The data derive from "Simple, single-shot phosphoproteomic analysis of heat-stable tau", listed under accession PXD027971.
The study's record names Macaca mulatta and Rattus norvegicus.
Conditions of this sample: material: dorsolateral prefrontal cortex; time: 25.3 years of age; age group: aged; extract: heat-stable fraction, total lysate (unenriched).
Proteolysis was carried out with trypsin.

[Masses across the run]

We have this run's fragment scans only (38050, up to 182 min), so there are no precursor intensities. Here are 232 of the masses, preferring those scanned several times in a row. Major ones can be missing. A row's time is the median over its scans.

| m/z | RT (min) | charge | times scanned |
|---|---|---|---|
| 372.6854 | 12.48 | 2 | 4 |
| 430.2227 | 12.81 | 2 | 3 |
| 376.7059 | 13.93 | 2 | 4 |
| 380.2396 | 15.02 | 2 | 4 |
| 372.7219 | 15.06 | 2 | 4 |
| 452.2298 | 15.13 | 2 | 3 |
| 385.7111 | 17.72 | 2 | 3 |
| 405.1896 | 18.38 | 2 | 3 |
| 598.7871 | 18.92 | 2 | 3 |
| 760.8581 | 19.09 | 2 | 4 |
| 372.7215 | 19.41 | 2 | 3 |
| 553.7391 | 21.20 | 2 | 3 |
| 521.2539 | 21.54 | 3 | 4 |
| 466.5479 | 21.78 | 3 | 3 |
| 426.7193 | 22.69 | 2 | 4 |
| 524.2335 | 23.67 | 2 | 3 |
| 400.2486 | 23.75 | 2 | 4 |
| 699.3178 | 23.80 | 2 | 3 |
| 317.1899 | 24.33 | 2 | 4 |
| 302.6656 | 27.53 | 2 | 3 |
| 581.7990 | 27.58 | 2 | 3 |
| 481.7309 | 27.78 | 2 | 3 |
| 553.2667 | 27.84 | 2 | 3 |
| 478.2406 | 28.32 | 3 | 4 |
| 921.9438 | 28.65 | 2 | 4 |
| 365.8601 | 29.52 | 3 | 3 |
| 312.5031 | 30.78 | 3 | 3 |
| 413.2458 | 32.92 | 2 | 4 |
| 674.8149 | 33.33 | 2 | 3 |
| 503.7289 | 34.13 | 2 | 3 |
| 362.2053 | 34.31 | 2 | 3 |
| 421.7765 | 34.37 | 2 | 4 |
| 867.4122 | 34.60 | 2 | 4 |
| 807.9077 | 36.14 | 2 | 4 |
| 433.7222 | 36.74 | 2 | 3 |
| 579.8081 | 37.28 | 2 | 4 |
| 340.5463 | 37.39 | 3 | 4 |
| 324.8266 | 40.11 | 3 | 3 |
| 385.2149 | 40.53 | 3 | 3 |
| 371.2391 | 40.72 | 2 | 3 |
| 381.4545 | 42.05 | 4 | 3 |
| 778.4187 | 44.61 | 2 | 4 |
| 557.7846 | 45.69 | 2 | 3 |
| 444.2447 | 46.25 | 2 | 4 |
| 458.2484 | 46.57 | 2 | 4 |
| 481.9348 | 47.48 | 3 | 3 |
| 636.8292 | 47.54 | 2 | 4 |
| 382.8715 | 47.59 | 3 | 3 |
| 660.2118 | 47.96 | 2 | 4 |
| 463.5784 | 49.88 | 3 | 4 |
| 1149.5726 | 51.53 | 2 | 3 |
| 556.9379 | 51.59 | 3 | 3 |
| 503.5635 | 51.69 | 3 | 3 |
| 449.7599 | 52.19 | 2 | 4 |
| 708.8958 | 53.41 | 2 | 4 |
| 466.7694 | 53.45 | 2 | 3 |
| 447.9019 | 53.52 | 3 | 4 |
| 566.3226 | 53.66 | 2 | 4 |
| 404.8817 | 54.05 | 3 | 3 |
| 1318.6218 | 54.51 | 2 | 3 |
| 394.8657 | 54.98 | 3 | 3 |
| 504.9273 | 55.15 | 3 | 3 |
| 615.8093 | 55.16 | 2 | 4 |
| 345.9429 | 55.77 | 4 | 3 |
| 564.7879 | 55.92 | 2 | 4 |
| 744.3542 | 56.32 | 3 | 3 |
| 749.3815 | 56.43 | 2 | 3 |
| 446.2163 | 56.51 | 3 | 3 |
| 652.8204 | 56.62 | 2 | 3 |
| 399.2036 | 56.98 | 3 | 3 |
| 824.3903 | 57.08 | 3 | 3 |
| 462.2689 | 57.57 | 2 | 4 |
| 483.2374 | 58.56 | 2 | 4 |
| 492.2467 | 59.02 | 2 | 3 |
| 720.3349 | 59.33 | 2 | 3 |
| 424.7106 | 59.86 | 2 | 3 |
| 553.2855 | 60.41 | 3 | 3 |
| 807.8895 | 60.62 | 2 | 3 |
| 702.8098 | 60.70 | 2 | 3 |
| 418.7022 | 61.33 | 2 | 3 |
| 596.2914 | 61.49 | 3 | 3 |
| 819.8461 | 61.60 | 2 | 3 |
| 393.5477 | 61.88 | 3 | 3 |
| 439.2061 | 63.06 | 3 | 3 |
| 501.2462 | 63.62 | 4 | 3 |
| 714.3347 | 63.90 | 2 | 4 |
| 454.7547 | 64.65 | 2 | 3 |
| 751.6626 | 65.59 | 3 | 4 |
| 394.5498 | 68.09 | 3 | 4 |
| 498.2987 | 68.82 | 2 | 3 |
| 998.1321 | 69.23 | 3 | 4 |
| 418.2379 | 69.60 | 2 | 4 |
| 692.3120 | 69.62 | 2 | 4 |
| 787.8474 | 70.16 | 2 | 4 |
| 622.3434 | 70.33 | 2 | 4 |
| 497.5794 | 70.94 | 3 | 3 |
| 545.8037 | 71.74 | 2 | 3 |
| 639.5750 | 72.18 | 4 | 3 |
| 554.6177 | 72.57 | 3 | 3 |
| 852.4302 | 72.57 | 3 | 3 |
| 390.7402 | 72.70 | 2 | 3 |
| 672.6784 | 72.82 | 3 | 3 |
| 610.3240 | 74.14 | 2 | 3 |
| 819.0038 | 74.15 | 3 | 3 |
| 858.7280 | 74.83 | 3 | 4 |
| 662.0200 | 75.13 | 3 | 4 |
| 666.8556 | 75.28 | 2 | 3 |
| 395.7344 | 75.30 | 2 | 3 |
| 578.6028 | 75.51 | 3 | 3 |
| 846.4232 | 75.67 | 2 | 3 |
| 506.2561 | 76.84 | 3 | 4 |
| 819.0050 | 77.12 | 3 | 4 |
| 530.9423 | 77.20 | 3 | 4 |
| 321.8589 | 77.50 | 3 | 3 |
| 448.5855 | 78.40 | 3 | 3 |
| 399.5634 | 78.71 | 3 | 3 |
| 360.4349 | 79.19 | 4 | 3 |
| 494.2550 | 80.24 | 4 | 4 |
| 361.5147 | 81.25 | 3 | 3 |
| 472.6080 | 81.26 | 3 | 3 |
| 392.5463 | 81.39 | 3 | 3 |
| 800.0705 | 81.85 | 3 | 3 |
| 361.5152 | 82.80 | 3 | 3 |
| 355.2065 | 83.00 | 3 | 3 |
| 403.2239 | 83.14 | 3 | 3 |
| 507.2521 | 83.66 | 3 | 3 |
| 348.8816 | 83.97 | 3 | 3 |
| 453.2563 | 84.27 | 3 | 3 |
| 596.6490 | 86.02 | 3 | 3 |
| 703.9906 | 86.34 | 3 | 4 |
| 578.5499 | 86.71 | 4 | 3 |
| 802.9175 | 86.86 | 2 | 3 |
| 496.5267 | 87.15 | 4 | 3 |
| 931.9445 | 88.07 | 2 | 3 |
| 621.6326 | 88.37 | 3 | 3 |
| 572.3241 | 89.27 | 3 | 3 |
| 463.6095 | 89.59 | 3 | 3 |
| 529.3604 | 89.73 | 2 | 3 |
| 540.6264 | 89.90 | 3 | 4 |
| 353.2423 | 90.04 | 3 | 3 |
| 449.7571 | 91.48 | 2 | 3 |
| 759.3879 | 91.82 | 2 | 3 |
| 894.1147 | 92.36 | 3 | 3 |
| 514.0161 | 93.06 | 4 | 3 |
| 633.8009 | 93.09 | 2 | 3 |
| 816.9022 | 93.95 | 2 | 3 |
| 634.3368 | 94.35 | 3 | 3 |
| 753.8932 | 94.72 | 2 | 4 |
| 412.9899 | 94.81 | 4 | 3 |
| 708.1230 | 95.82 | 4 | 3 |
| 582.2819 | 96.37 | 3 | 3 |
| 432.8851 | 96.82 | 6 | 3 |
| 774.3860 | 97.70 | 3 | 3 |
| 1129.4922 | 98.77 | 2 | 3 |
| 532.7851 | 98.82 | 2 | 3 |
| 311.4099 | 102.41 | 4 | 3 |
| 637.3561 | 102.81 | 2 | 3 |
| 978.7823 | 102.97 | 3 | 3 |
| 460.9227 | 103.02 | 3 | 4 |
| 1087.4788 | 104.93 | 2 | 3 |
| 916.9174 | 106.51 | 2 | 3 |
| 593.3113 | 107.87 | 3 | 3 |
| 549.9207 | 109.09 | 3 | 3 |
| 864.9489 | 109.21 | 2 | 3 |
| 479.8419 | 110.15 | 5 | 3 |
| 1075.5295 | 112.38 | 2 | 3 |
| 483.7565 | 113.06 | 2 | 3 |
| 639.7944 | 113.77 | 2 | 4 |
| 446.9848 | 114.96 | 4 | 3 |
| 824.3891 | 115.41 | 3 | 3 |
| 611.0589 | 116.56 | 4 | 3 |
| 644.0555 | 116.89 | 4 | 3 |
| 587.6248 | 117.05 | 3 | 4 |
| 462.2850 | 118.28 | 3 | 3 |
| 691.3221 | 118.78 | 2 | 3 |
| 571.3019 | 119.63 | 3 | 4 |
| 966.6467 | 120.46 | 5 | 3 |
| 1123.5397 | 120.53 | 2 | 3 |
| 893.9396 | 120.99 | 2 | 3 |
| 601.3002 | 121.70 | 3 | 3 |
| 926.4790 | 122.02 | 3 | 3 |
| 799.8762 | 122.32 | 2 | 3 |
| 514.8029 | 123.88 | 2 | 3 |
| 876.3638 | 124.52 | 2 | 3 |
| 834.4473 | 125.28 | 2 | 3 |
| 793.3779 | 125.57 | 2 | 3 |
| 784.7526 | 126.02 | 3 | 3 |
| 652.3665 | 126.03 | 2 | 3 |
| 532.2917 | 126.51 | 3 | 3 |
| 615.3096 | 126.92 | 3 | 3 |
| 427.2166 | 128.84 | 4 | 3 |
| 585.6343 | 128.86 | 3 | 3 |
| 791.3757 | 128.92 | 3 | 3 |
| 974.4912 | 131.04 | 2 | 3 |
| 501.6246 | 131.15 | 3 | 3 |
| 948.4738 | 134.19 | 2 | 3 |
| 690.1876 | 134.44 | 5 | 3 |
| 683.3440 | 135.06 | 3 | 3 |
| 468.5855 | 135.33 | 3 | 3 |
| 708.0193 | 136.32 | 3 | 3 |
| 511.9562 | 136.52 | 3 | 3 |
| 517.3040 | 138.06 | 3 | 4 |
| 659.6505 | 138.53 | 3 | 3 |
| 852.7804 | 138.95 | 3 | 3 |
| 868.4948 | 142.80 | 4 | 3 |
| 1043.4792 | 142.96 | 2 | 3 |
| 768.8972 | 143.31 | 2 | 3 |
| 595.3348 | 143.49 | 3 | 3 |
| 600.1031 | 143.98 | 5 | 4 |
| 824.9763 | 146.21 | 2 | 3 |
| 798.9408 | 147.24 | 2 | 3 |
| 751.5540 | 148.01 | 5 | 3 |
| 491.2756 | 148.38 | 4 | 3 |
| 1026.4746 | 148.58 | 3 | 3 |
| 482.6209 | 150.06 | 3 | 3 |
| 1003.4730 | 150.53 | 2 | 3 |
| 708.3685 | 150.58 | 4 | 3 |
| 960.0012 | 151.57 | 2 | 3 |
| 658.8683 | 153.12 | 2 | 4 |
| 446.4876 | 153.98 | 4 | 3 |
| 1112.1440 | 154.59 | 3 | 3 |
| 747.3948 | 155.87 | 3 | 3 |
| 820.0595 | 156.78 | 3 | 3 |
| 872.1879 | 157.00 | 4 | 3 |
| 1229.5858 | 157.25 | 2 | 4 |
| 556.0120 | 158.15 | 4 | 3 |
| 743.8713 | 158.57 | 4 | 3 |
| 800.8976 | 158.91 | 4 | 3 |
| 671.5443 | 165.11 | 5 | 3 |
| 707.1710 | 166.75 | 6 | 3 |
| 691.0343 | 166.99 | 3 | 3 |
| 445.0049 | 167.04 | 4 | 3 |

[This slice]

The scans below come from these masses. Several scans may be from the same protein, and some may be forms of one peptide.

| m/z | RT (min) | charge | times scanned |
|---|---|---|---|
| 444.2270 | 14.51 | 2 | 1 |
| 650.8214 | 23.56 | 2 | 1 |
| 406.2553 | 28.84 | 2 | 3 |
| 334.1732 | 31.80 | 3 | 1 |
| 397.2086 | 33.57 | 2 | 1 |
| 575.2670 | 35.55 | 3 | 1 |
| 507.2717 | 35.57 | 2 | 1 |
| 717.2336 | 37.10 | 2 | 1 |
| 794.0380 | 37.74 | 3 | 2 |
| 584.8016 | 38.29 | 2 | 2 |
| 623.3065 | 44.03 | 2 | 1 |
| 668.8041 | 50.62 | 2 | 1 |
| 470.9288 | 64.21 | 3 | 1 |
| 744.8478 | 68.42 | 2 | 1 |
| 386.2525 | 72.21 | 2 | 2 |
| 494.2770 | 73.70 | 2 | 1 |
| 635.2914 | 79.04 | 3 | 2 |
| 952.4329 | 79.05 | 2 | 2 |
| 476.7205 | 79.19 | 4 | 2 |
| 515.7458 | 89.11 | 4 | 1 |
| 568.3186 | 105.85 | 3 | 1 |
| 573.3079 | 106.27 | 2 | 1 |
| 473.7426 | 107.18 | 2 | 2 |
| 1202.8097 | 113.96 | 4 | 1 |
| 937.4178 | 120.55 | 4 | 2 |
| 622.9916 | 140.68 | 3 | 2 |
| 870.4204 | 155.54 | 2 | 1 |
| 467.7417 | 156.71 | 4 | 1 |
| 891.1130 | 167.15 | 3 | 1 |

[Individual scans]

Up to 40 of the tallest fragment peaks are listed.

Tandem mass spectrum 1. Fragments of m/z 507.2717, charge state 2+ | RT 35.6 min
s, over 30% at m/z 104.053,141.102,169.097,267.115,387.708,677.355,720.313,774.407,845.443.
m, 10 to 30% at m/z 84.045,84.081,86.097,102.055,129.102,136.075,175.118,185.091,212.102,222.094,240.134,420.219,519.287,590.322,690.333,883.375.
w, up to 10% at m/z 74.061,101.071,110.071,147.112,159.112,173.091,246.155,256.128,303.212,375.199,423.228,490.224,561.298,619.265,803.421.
Peaks accounted for: {"a(2)": 141.102, "b(2)": 169.097, "y(1)": 175.118, "PS internal": 185.091, "b(3)": 240.134, "APS internal": 256.128, "y(8)++": 387.708, "y(4)": 420.219, "y(9)++": 423.228, "y(5)": 519.287, "y(6)": 590.322, "y(7)": 677.355, "y(8)": 774.407, "y(9)": 845.443}
Likeliest peptide: APAPSAVASSR - almost certain
Probable second peptide in the scan: MYTEDEAR, 2+, precursor 507.71. Ions: y(2) 246.155, y(3) 375.199, y(4) 490.224, y(5) 619.265, y(6) 720.313, y(7) 883.375

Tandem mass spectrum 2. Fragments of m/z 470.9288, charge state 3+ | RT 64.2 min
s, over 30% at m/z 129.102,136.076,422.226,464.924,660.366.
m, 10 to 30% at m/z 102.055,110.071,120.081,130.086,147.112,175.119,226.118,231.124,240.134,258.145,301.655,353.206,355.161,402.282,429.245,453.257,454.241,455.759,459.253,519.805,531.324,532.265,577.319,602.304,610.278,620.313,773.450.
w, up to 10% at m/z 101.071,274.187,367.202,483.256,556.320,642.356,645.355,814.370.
Peaks accounted for: {"imm. Q": 101.071, "imm. E": 102.055, "y(1)-H2O": 129.102, "y(1)-NH3": 130.086, "y(1)": 147.112, "b(2)-H2O": 240.134, "b(2)": 258.145, "PQE internal": 355.161, "b(8)++": 455.759, "prec-H2O+++": 464.924, "y(4)-H2O": 483.256, "y(10)++": 577.319}
Likeliest peptide: KEQALSPRPQEK - more likely than not

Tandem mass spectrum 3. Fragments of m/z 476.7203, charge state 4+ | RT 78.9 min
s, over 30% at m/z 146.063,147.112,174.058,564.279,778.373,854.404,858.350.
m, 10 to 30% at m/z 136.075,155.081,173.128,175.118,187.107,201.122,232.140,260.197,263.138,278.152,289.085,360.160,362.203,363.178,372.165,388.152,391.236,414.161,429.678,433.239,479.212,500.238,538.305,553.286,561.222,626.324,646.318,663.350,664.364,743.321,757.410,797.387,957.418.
Peaks accounted for: {"y(1)": 175.118, "y(2)": 232.140, "y(3)": 363.178, "y(6)++": 372.165, "y(7)++": 429.678, "y(8)++": 479.212, "y(4)": 500.238, "b(5)-H2O": 626.324, "y(6)": 743.321, "y(7)": 858.350, "y(8)": 957.418}
Likeliest peptide: KVEWTSDTVDNEHMGR - highly likely

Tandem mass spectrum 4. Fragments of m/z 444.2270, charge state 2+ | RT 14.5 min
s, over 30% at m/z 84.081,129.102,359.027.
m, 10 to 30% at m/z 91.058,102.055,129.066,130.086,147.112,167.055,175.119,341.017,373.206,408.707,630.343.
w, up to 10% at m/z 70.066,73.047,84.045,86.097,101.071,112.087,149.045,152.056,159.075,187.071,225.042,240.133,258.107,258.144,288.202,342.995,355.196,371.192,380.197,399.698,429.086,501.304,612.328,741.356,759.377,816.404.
Peaks accounted for: {"imm. P": 70.066, "imm. E-H2O": 84.045, "imm. K-NH3": 84.081, "a(2)": 101.071, "imm. E": 102.055, "b(2)": 129.066, "y(1)-H2O": 129.102, "y(1)-NH3": 130.086, "y(1)": 147.112, "b(3)": 258.107, "y(2)-H2O": 258.144, "y(3)-H2O": 355.196, "y(6)-H2O++": 371.192, "y(3)": 373.206, "y(6)++": 380.197, "y(7)-H2O++": 399.698, "y(7)++": 408.707, "y(4)": 501.304, "y(5)-H2O": 612.328, "y(5)": 630.343, "y(6)": 759.377, "y(7)": 816.404}
Likeliest peptide: AGEEKPEK - almost certain

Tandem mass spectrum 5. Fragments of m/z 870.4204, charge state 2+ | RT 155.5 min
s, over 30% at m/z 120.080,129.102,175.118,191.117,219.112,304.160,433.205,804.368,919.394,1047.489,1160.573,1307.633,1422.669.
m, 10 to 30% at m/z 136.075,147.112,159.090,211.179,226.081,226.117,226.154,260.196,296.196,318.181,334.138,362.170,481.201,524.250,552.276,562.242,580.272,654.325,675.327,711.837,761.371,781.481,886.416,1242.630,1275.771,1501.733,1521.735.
Peaks accounted for: {"imm. F": 120.080, "y(1)": 175.118, "a(2)": 191.117, "b(2)": 219.112, "y(2)": 304.160, "b(3)": 318.181, "FVD internal": 362.170, "b(4)": 433.205, "y(8)++": 524.250, "a(5)": 552.276, "y(4)": 562.242, "b(5)": 580.272, "b(11)++": 654.325, "y(5)": 675.327, "y(11)++": 711.837, "y(12)++": 761.371, "y(6)": 804.368, "y(7)": 919.394, "y(8)": 1047.489, "y(9)": 1160.573, "b(11)": 1307.633, "y(11)": 1422.669, "y(12)": 1521.735}
Likeliest peptide: AFVDFLKDEIEEER - highly likely

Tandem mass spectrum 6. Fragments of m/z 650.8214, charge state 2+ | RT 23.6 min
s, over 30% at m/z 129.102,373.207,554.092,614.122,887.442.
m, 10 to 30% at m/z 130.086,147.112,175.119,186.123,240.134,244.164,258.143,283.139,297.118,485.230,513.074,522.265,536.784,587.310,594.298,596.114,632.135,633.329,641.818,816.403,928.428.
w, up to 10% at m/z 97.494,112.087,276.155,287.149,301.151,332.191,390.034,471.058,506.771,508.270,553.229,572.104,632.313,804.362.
Against scan 4, this peptide measures about 413.19 Da heavier. The peaks in common include scan 4's y(1), y(3) and y(7).
Peaks accounted for: {"y(1)-H2O": 129.102, "y(1)-NH3": 130.086, "y(1)": 147.112, "y(2)-H2O": 258.143, "y(2)": 276.155, "DGK internal": 301.151, "y(3)": 373.207, "b(5)": 485.230, "y(9)++": 508.270, "y(10)++": 536.784, "y(11)++": 594.298, "prec-H2O++": 641.818, "y(7)": 816.403, "y(8)": 887.442, "b(9)": 928.428}
Likeliest peptide: [Acetyl]-ADGKAGEEKPEK - almost certain

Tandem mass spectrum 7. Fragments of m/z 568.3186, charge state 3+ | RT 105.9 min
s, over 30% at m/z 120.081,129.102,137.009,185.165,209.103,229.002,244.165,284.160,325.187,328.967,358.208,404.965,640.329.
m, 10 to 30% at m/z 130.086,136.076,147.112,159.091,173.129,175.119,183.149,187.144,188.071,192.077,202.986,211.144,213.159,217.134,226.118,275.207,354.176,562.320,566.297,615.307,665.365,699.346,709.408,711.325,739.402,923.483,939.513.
Peaks accounted for: {"y(1)-H2O": 129.102, "y(1)-NH3": 130.086, "imm. Y": 136.076, "y(1)": 147.112, "y(2)": 275.207, "y(5)": 640.329, "b(8)": 665.365, "y(6)": 739.402, "y(8)": 939.513}
Likeliest peptide: VPGGSPLGVSLVYSDKK - highly likely

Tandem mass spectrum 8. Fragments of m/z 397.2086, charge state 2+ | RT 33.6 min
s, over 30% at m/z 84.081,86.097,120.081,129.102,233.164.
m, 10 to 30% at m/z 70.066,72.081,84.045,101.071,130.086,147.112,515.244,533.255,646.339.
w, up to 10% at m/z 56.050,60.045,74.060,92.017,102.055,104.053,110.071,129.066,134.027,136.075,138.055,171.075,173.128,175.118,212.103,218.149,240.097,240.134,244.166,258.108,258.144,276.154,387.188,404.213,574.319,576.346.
Peaks accounted for: {"imm. E-H2O": 84.045, "imm. K-NH3": 84.081, "imm. L/I": 86.097, "AG-CO internal": 101.071, "imm. E": 102.055, "imm. F": 120.081, "AG internal": 129.066, "y(1)-H2O": 129.102, "y(1)-NH3": 130.086, "y(1)": 147.112, "a(2)": 233.164, "EAG-H2O internal": 240.097, "EAG internal": 258.108, "y(3)-NH3": 258.144, "y(4)-NH3": 387.188, "y(4)": 404.213, "y(5)-H2O": 515.244, "y(5)": 533.255, "y(6)": 646.339}
Likeliest peptide: FLEEAGK - highly likely

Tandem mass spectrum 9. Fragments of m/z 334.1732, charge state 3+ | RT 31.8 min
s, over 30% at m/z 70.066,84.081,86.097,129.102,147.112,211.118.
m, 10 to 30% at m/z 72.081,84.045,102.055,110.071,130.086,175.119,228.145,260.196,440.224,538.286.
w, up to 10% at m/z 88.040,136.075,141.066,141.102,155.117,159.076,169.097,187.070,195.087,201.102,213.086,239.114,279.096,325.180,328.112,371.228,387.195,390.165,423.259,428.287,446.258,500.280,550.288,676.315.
Peaks accounted for: {"imm. P": 70.066, "imm. E-H2O": 84.045, "imm. K-NH3": 84.081, "imm. L/I": 86.097, "imm. D": 88.040, "imm. E": 102.055, "y(1)-H2O": 129.102, "y(1)-NH3": 130.086, "y(1)": 147.112, "GE-CO internal": 159.076, "GE internal": 187.070, "b(2)-NH3": 211.118, "PD internal": 213.086, "b(2)": 228.145, "y(2)": 260.196, "PDD internal": 328.112, "y(3)-H2O": 371.228, "b(4)": 440.224, "y(4)": 446.258, "y(6)": 676.315}
Likeliest peptide: ARPDDGELK - almost certain

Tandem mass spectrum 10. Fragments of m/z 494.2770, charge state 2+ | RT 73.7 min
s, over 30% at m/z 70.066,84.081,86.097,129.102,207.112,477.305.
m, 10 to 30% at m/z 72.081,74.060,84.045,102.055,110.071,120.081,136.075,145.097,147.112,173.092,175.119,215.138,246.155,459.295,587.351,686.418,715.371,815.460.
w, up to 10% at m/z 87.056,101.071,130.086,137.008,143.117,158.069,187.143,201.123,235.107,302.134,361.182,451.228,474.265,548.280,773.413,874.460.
Peaks accounted for: {"imm. V": 72.081, "a(1)": 74.060, "imm. E-H2O": 84.045, "imm. L/I": 86.097, "imm. E": 102.055, "a(2)": 145.097, "b(2)": 173.092, "y(1)": 175.119, "y(2)": 246.155, "b(3)": 302.134, "y(3)": 361.182, "y(4)": 474.265, "y(5)": 587.351, "y(6)": 686.418, "y(7)": 815.460}
Likeliest peptide: TAEVLLDAR - almost certain

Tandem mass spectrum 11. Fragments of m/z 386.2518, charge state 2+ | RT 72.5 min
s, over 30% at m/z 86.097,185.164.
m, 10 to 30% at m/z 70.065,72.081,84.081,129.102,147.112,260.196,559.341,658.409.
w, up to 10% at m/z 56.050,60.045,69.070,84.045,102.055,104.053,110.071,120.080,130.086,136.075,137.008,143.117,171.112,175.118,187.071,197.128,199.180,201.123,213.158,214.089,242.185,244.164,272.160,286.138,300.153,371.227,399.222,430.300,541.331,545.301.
Peaks accounted for: {"imm. V": 72.081, "imm. E-H2O": 84.045, "imm. K-NH3": 84.081, "imm. L/I": 86.097, "imm. E": 102.055, "y(1)-H2O": 129.102, "y(1)-NH3": 130.086, "GI-CO internal": 143.117, "y(1)": 147.112, "GI internal": 171.112, "a(2)": 185.164, "EG internal": 187.071, "b(2)": 213.158, "y(2)-H2O": 242.185, "y(2)": 260.196, "VEG internal": 286.138, "EGI internal": 300.153, "a(4)": 371.227, "b(4)": 399.222, "y(4)": 430.300, "y(5)-H2O": 541.331, "y(5)": 559.341, "y(6)": 658.409}
Likeliest peptide: IVEGILK - more likely than not; LVEGLLK - less likely

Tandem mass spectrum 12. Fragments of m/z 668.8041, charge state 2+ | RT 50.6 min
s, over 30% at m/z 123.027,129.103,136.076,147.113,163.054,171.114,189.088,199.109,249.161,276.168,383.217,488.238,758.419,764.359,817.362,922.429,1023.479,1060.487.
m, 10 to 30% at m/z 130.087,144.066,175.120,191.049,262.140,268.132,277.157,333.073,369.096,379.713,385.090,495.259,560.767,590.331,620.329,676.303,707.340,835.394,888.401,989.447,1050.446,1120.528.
Peaks accounted for: {"y(1)-H2O": 129.103, "y(1)-NH3": 130.087, "y(1)": 147.113, "a(2)": 189.088, "y(2)": 262.140, "y(11)++": 560.767, "y(6)": 707.340, "y(7)": 764.359, "y(8)": 835.394, "y(9)": 922.429, "y(10)": 1023.479, "y(11)": 1120.528}
Likeliest peptide: DTPTSAGPNSFN[Deamidated]K - about even; DTPTSAGPN[Deamidated]SFNK - about even

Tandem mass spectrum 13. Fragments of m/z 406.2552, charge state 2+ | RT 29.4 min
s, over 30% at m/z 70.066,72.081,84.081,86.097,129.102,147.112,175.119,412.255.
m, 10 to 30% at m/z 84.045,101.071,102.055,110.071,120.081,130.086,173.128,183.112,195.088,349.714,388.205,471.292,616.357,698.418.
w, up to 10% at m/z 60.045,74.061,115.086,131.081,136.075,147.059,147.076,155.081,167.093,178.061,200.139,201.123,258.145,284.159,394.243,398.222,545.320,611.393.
Peaks accounted for: {"imm. S": 60.045, "imm. P": 70.066, "imm. K-NH3": 84.081, "imm. L/I": 86.097, "y(1)-H2O": 129.102, "y(1)-NH3": 130.086, "y(1)": 147.112, "a(2)": 173.128, "b(2)-H2O": 183.112, "y(2)-H2O": 200.139, "b(2)": 201.123, "y(7)++": 349.714, "y(4)-H2O": 394.243, "y(4)": 412.255, "y(7)": 698.418}
Likeliest peptide: LSAKPPAK - almost certain

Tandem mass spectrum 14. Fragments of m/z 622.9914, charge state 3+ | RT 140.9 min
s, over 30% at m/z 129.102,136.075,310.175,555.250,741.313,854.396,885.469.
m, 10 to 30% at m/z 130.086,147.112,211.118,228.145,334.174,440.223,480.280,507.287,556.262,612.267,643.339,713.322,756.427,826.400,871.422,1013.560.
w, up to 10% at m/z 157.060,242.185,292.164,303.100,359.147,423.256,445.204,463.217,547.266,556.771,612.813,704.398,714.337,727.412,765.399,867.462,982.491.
Relative to scan 9, the neutral mass is about 866.45 Da heavier. Shared peaks include that scan's b(2), b(4) and y(1).
Peaks accounted for: {"y(1)-H2O": 129.102, "y(1)-NH3": 130.086, "imm. Y": 136.075, "y(1)": 147.112, "b(2)-NH3": 211.118, "b(2)": 228.145, "LK internal": 242.185, "y(2)-H2O": 292.164, "y(2)": 310.175, "LYG internal": 334.174, "y(3)": 423.256, "b(4)": 440.223, "ELYG internal": 463.217, "y(4)": 480.280, "y(8)++": 507.287, "b(10)-H2O++": 547.266, "b(5)": 555.250, "b(6)": 612.267, "b(11)++": 612.813, "y(5)": 643.339, "a(7)": 713.322, "b(13)-NH3++": 714.337, "b(7)": 741.313, "y(6)": 756.427, "a(8)": 826.400, "b(8)": 854.396, "y(7)-H2O": 867.462, "y(7)": 885.469, "b(9)": 982.491, "y(8)": 1013.560}
Likeliest peptide: ARPDDGELKELYGLYK - almost certain

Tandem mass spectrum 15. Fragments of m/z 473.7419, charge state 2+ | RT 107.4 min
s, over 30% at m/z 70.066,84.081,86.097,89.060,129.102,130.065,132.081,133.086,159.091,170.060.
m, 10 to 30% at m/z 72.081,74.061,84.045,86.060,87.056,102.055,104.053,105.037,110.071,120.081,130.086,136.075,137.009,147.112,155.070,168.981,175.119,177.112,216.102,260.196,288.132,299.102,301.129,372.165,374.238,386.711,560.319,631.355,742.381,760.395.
Peaks accounted for: {"imm. E-H2O": 84.045, "imm. K-NH3": 84.081, "imm. L/I": 86.097, "imm. N": 87.056, "imm. E": 102.055, "y(1)-H2O": 129.102, "y(1)-NH3": 130.086, "y(1)": 147.112, "imm. W": 159.091, "y(2)": 260.196, "a(2)": 288.132, "AWN internal": 372.165, "y(3)": 374.238, "y(4)": 560.319, "y(5)": 631.355, "y(6)-H2O": 742.381, "y(6)": 760.395}
Likeliest peptide: WEAWNLK - almost certain

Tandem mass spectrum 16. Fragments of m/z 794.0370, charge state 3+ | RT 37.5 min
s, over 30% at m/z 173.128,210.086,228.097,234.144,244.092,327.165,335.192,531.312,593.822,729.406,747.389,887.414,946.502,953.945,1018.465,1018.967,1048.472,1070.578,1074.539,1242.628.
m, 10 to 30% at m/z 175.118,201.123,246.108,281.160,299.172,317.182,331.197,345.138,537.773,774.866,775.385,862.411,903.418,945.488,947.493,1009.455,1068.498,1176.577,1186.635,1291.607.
Peaks accounted for: {"TV-CO internal": 173.128, "TV internal": 201.123, "b(3)-H2O": 228.097, "y(2)": 234.144, "b(3)": 246.108, "y(3)-H2O": 317.182, "b(4)-H2O": 327.165, "y(3)": 335.192, "y(5)": 531.312, "y(7)": 747.389, "y(14)++": 774.866, "y(8)": 862.411, "y(16)++": 903.418, "y(17)++": 953.945, "y(18)-H2O++": 1009.455, "y(18)++": 1018.465, "y(18)++ M+1": 1018.967, "y(10)": 1048.472, "y(11)": 1176.577, "y(12)": 1291.607}
Likeliest peptide: GSTVETEQKEDKGEDSEPVTSK - almost certain

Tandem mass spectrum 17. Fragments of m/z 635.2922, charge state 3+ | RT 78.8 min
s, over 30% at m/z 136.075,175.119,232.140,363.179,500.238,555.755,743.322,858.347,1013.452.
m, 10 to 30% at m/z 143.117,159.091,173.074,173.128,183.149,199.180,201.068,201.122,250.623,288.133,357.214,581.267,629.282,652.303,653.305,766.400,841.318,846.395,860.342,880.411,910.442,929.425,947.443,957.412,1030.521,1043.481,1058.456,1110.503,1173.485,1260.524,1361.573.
Same neutral mass as scan 3, in a different charge state and at about the same time. Shared peaks include scan 3's y(1), y(2), y(3), y(4), y(6), y(7) and y(8).
Peaks accounted for: {"imm. W": 159.091, "TV-CO internal": 173.128, "y(1)": 175.119, "TV internal": 201.122, "y(2)": 232.140, "y(4)++": 250.623, "WT internal": 288.133, "b(3)": 357.214, "y(3)": 363.179, "y(4)": 500.238, "b(10)++": 581.267, "y(5)": 629.282, "y(6)": 743.322, "y(7)-NH3": 841.318, "b(7)": 846.395, "y(7)": 858.347, "b(8)-H2O": 929.425, "b(8)": 947.443, "y(8)": 957.412, "y(9)": 1058.456, "y(10)": 1173.485, "y(11)": 1260.524, "y(12)": 1361.573}
Likeliest peptide: KVEWTSDTVDNEHMGR - almost certain

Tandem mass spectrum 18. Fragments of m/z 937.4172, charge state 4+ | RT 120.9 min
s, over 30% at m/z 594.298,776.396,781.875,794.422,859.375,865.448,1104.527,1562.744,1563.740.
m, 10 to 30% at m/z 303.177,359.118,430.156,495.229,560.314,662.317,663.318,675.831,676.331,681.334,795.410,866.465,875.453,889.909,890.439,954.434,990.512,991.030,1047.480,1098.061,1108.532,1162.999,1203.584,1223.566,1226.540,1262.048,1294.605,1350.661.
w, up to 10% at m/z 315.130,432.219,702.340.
Peaks accounted for: no assignments
Likeliest peptide: unassigned
Several fragments fit a peptide of similar m/z: ASAGHAVSIAQDDAGADDWETDPDFVNDVSEKEQR, 4+, precursor 937.17. Ions: y(2) 303.177, y(3) 432.219, b(6) 495.229, y(4) 560.314, b(7) 594.298, b(8) 681.334, b(10) 865.448, y(7) 875.453, y(9) 1104.527, b(12) 1108.532, b(13) 1223.566, b(14) 1294.605, y(11) 1350.661, y(13) 1562.744

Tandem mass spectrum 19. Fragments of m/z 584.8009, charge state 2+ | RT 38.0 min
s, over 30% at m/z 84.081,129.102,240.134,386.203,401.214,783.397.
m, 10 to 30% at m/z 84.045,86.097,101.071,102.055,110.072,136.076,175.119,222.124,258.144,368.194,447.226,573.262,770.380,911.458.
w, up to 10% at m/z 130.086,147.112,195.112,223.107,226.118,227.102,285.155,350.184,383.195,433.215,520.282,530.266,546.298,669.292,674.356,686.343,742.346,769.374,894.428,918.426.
Peaks accounted for: {"imm. E-H2O": 84.045, "imm. K-NH3": 84.081, "imm. L/I": 86.097, "imm. Q": 101.071, "a(1)": 102.055, "y(1)": 175.119, "QP internal": 226.118, "PE internal": 227.102, "b(2)-H2O": 240.134, "b(2)": 258.144, "b(3)-H2O": 368.194, "y(7)-H2O++": 383.195, "b(3)": 386.203, "y(3)": 401.214, "y(8)-H2O++": 447.226, "y(9)++": 520.282, "y(5)": 573.262, "y(6)": 686.343, "y(7)": 783.397, "y(8)-NH3": 894.428, "y(8)": 911.458}
Likeliest peptide: EKQPLGDPER - almost certain

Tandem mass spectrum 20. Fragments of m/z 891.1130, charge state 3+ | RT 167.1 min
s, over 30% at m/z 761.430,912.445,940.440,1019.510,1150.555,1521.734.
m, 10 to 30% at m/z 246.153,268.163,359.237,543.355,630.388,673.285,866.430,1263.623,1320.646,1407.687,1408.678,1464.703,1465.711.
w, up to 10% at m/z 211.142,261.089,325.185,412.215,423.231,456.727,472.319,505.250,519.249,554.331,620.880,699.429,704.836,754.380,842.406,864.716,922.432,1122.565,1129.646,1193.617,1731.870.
Peaks accounted for: {"PL internal": 211.142, "y(2)": 246.153, "ME internal": 261.089, "GPL internal": 268.163, "PLGG internal": 325.185, "y(3)": 359.237, "PLGGS internal": 412.215, "y(4)": 472.319, "b(11)++": 519.249, "y(5)": 543.355, "y(6)": 630.388, "b(7)": 673.285, "b(16)++": 704.836, "y(7)": 761.430, "y(17)++": 866.430, "a(10)": 912.445, "b(10)-H2O": 922.432, "b(10)": 940.440, "y(9)": 1019.510, "y(10)": 1150.555, "y(11)": 1263.623, "y(12)": 1320.646, "y(13)": 1407.687, "b(16)": 1408.678, "y(14)": 1464.703, "y(14) M+1": 1465.711, "y(15)": 1521.734, "y(17)": 1731.870}
Likeliest peptide: ADTGRGN[Deamidated]GPLPLGGSGLMEEMSALLAR - highly likely

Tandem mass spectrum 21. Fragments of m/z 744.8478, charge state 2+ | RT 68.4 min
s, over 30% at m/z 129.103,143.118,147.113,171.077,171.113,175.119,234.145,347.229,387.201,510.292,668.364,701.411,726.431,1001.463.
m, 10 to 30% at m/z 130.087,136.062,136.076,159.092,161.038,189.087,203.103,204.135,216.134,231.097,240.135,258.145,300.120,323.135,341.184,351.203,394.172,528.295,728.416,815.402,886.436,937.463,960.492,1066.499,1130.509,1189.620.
Peaks accounted for: {"y(1)-H2O": 129.103, "y(1)-NH3": 130.087, "imm. Y": 136.076, "a(2)": 143.118, "y(1)": 147.113, "ST-H2O internal": 171.077, "b(2)": 171.113, "ST internal": 189.087, "TE-CO internal": 203.103, "y(2)-H2O": 216.134, "TE internal": 231.097, "y(2)": 234.145, "b(3)-H2O": 240.135, "b(3)": 258.145, "b(4)-H2O": 341.184, "y(3)": 347.229, "y(4)": 510.292, "y(6)": 668.364, "y(7)": 815.402, "y(8)": 886.436, "y(9)-CH4SO": 937.463, "y(9)": 1001.463, "y(10)": 1130.509}
Likeliest peptide: GLSTEDAM[Oxidation]SAYISK - almost certain

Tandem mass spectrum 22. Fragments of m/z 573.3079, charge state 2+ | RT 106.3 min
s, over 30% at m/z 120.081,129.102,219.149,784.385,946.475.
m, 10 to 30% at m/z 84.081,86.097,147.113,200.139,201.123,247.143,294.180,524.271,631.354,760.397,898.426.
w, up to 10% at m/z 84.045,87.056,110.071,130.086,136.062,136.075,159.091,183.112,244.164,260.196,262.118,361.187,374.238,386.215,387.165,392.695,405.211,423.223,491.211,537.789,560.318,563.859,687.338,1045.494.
Against scan 15, the neutral mass is about 199.13 Da heavier. Shared peaks include scan 15's y(1), y(2), y(3), y(4), y(5) and y(6).
Peaks accounted for: {"imm. E-H2O": 84.045, "imm. K-NH3": 84.081, "imm. L/I": 86.097, "imm. N": 87.056, "y(1)-H2O": 129.102, "y(1)-NH3": 130.086, "y(1)": 147.113, "imm. W": 159.091, "b(2)-NH3": 183.112, "b(2)": 200.139, "y(2)": 260.196, "y(3)": 374.238, "b(3)": 386.215, "WEA internal": 387.165, "y(8)++": 537.789, "y(4)": 560.318, "y(5)": 631.354, "y(6)": 760.397, "y(7)": 946.475}
Likeliest peptide: AKWEAWNLK - almost certain

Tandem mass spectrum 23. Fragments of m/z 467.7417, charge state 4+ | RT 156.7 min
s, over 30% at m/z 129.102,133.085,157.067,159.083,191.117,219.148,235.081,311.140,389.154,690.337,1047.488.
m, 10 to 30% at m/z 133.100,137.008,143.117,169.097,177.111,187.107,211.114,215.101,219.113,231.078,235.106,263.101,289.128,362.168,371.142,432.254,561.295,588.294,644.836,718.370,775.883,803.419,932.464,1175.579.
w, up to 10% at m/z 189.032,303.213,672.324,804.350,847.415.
Relative to scan 5, the neutral mass is about 128.11 Da heavier. Shared peaks include that scan's b(2). Shifted by that mass, divided by the ion's charge: scan 5's y(4) to 690.337 (y(5) here), y(6) to 932.464 (y(7) here), y(7) to 1047.488 (y(8) here), y(8) to 1175.579 (y(9) here), y(8)++ to 588.294 (y(9)++ here).
Peaks accounted for: {"y(1)-H2O": 129.102, "a(2)": 191.117, "b(2)": 219.113, "y(2)": 303.213, "FVD internal": 362.168, "y(3)": 432.254, "y(4)": 561.295, "y(9)++": 588.294, "y(10)++": 644.836, "y(5)-H2O": 672.324, "y(5)": 690.337, "y(11)++": 718.370, "y(12)++": 775.883, "y(6)": 803.419, "y(7)": 932.464, "y(8)": 1047.488, "y(9)": 1175.579}
Likeliest peptide: AFVDFLKDEIEEERK - almost certain

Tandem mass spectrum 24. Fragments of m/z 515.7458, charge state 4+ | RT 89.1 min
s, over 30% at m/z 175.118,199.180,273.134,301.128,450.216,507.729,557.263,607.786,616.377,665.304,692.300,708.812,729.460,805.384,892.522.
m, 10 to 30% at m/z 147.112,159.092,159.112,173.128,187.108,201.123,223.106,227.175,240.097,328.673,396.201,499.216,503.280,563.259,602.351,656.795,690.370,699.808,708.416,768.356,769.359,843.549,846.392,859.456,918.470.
Compared with scan 17, this peptide measures about 156.10 Da heavier. Shared peaks include scan 17's b(7) and y(1). Shifted by that mass, divided by the ion's charge: that scan's y(4)++ to 328.673 (y(5)++ here).
Peaks accounted for: {"imm. W": 159.092, "y(1)": 175.118, "y(5)++": 328.673, "y(7)++": 450.216, "y(8)-NH3++": 499.216, "y(8)++": 507.729, "y(9)++": 557.263, "y(10)++": 607.786, "y(11)++": 665.304, "y(12)-H2O++": 699.808, "y(12)++": 708.812, "y(6)-NH3": 768.356, "b(7)": 846.392}
Likeliest peptide: KVEWTSDTVDNEHMGRR - almost certain

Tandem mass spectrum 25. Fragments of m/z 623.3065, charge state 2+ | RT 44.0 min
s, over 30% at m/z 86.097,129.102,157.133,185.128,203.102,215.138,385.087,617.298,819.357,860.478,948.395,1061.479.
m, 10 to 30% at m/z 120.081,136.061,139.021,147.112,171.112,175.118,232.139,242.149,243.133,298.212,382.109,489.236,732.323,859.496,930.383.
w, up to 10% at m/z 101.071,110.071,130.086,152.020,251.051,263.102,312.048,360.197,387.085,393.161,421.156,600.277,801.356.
Peaks accounted for: {"imm. L/I": 86.097, "imm. Q": 101.071, "a(2)": 157.133, "y(1)": 175.118, "b(2)": 185.128, "LE-CO internal": 215.138, "y(2)": 232.139, "LE internal": 243.133, "b(3)": 298.212, "y(3)": 360.197, "y(4)": 489.236, "y(5)-NH3": 600.277, "y(5)": 617.298, "y(6)": 732.323, "y(7)": 819.357, "y(8)-H2O": 930.383, "y(8)": 948.395, "y(9)": 1061.479}
Likeliest peptide: AILESDQEQGR - almost certain

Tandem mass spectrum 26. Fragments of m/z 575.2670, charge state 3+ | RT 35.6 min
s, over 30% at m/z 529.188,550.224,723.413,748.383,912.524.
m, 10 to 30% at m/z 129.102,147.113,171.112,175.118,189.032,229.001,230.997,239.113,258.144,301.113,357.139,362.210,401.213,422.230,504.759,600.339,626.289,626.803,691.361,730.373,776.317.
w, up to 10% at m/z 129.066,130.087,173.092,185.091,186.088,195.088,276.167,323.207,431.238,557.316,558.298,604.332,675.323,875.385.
Peaks accounted for: {"b(2)": 129.066, "y(1)": 175.118, "b(3)": 186.088, "b(4)": 301.113, "PPK internal": 323.207, "PSGD internal": 357.139, "y(6)++": 362.210, "y(3)": 401.213, "PSGDGD internal": 529.188, "y(6)": 723.413}
Likeliest peptide: AGGDTAPSGDGDPPKPER - highly likely

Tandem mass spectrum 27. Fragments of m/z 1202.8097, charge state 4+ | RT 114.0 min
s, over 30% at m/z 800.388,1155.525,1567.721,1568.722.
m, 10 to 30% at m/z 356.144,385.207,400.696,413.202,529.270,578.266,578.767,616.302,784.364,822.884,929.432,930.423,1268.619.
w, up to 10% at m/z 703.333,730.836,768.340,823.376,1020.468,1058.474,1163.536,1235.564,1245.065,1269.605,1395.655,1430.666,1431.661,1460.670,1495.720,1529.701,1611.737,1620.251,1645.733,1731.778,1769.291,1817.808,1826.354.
Peaks accounted for: no assignments
Likeliest peptide: no confident match

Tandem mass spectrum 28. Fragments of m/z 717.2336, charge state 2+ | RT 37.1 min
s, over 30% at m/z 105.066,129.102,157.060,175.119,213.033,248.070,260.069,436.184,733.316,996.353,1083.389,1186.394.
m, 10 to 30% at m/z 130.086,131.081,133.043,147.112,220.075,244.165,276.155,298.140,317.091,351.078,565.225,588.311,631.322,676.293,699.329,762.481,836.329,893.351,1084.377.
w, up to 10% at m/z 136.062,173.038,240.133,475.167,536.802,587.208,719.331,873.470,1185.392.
Peaks accounted for: no assignments
Likeliest peptide: none found

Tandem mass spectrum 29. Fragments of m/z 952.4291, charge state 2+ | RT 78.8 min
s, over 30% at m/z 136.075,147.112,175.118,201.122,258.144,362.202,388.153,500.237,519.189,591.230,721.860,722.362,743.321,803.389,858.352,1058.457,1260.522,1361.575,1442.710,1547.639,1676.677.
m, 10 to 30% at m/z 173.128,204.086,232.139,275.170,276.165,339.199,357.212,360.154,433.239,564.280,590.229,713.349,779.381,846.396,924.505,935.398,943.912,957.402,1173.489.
Same neutral mass as scan 3, in a different charge state and at about the same time. Recurring here: that scan's y(1), y(2), y(4), y(6), y(7) and y(8).
Peaks accounted for: {"TV-CO internal": 173.128, "y(1)": 175.118, "TV internal": 201.122, "y(2)": 232.139, "b(3)-H2O": 339.199, "b(3)": 357.212, "y(4)": 500.237, "b(6)-H2O": 713.349, "y(6)": 743.321, "b(7)": 846.396, "y(7)": 858.352, "prec-NH3++": 943.912, "y(8)": 957.402, "y(9)": 1058.457, "y(10)": 1173.489, "y(11)": 1260.522, "y(12)": 1361.575, "y(13)": 1547.639, "y(14)": 1676.677}
Likeliest peptide: KVEWTSDTVDNEHMGR - almost certain

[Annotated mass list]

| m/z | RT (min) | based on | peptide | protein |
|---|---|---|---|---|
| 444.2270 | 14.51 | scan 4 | AGEEKPEK | PCNP |
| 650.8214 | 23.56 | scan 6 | [Acetyl]-ADGKAGEEKPEK | PCNP |
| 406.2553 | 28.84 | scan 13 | LSAKPPAK | HMGN1 |
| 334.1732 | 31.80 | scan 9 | ARPDDGELK | ACBD7 |
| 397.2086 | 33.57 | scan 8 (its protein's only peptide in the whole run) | FLEEAGK | Uncharacterized protein (A0A8I6ABF9) (rests on one peptide) |
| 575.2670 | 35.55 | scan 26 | AGGDTAPSGDGDPPKPER | LMTK3 |
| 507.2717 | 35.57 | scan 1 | APAPSAVASSR | LMTK3 |
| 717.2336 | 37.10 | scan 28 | unassigned | - |
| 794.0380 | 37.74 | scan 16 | GSTVETEQKEDKGEDSEPVTSK | ENAH |
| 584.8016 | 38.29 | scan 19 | EKQPLGDPER | DBNDD1 |
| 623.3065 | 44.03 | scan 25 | AILESDQEQGR | SCRN1 |
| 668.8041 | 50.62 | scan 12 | DTPTSAGPNSFN[Deamidated]K (site uncertain) | PCNP |
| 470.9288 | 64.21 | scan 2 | KEQALSPRPQEK (uncertain) | DST, if the peptide is right |
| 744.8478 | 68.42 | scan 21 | GLSTEDAM[Oxidation]SAYISK | ACBD7 |
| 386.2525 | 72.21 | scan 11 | IVEGILK (I or L uncertain) | Elongin-B (F6XRN0) |
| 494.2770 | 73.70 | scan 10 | TAEVLLDAR | DST |
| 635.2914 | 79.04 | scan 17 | KVEWTSDTVDNEHMGR | PPP1R11 |
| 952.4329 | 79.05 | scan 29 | KVEWTSDTVDNEHMGR | PPP1R11 |
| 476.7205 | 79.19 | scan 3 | KVEWTSDTVDNEHMGR | PPP1R11 |
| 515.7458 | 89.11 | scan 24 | KVEWTSDTVDNEHMGRR | PPP1R11 |
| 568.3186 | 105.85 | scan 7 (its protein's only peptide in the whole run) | VPGGSPLGVSLVYSDKK | CIC (rests on one peptide) |
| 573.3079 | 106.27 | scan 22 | AKWEAWNLK | ACBD7 |
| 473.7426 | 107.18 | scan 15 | WEAWNLK | ACBD7 |
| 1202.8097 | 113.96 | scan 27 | unassigned | - |
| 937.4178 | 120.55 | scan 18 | unassigned | - |
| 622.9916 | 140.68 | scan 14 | ARPDDGELKELYGLYK | ACBD7 |
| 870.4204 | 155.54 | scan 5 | AFVDFLKDEIEEER | C1QBP |
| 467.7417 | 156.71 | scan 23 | AFVDFLKDEIEEERK | C1QBP |
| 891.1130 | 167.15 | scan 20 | ADTGRGN[Deamidated]GPLPLGGSGLMEEMSALLAR | ENAH |

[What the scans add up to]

- Scans 1 and 26: 2 peptides of non-specific serine/threonine protein kinase (LMTK3, F6ZF93). These scans cover residues 1084-1094 and 1214-1231 of its 1489 residues.
- Scans 3, 17, 24 and 29: 2 peptides of E3 ubiquitin-protein ligase PPP1R11 (PPP1R11, Q5TM51). These scans cover residues 40-56 of its 126 residues.
- Scans 4, 6 and 12: 3 peptides of PEST proteolytic signal-containing nuclear protein (PCNP, F6R4G2). These scans cover residues 2-13 and 138-150 of its 178 residues.
- Scans 5 and 23: 2 peptides of Complement component 1 Q subcomponent-binding protein, mitochondrial (C1QBP, H9FZ32). These scans cover residues 81-95 of its 281 residues.
- Scans 9, 14, 15, 21 and 22: 5 peptides of Acyl-CoA-binding domain-containing protein 7 (ACBD7, A0A1D5QHH2). These scans cover residues 19-34, 55-63 and 65-78 of its 88 residues.
- Scans 16 and 20: 2 peptides of Protein enabled homolog (ENAH, A0A5F8A383). These scans cover residues 663-689 and 697-718 of its 805 residues.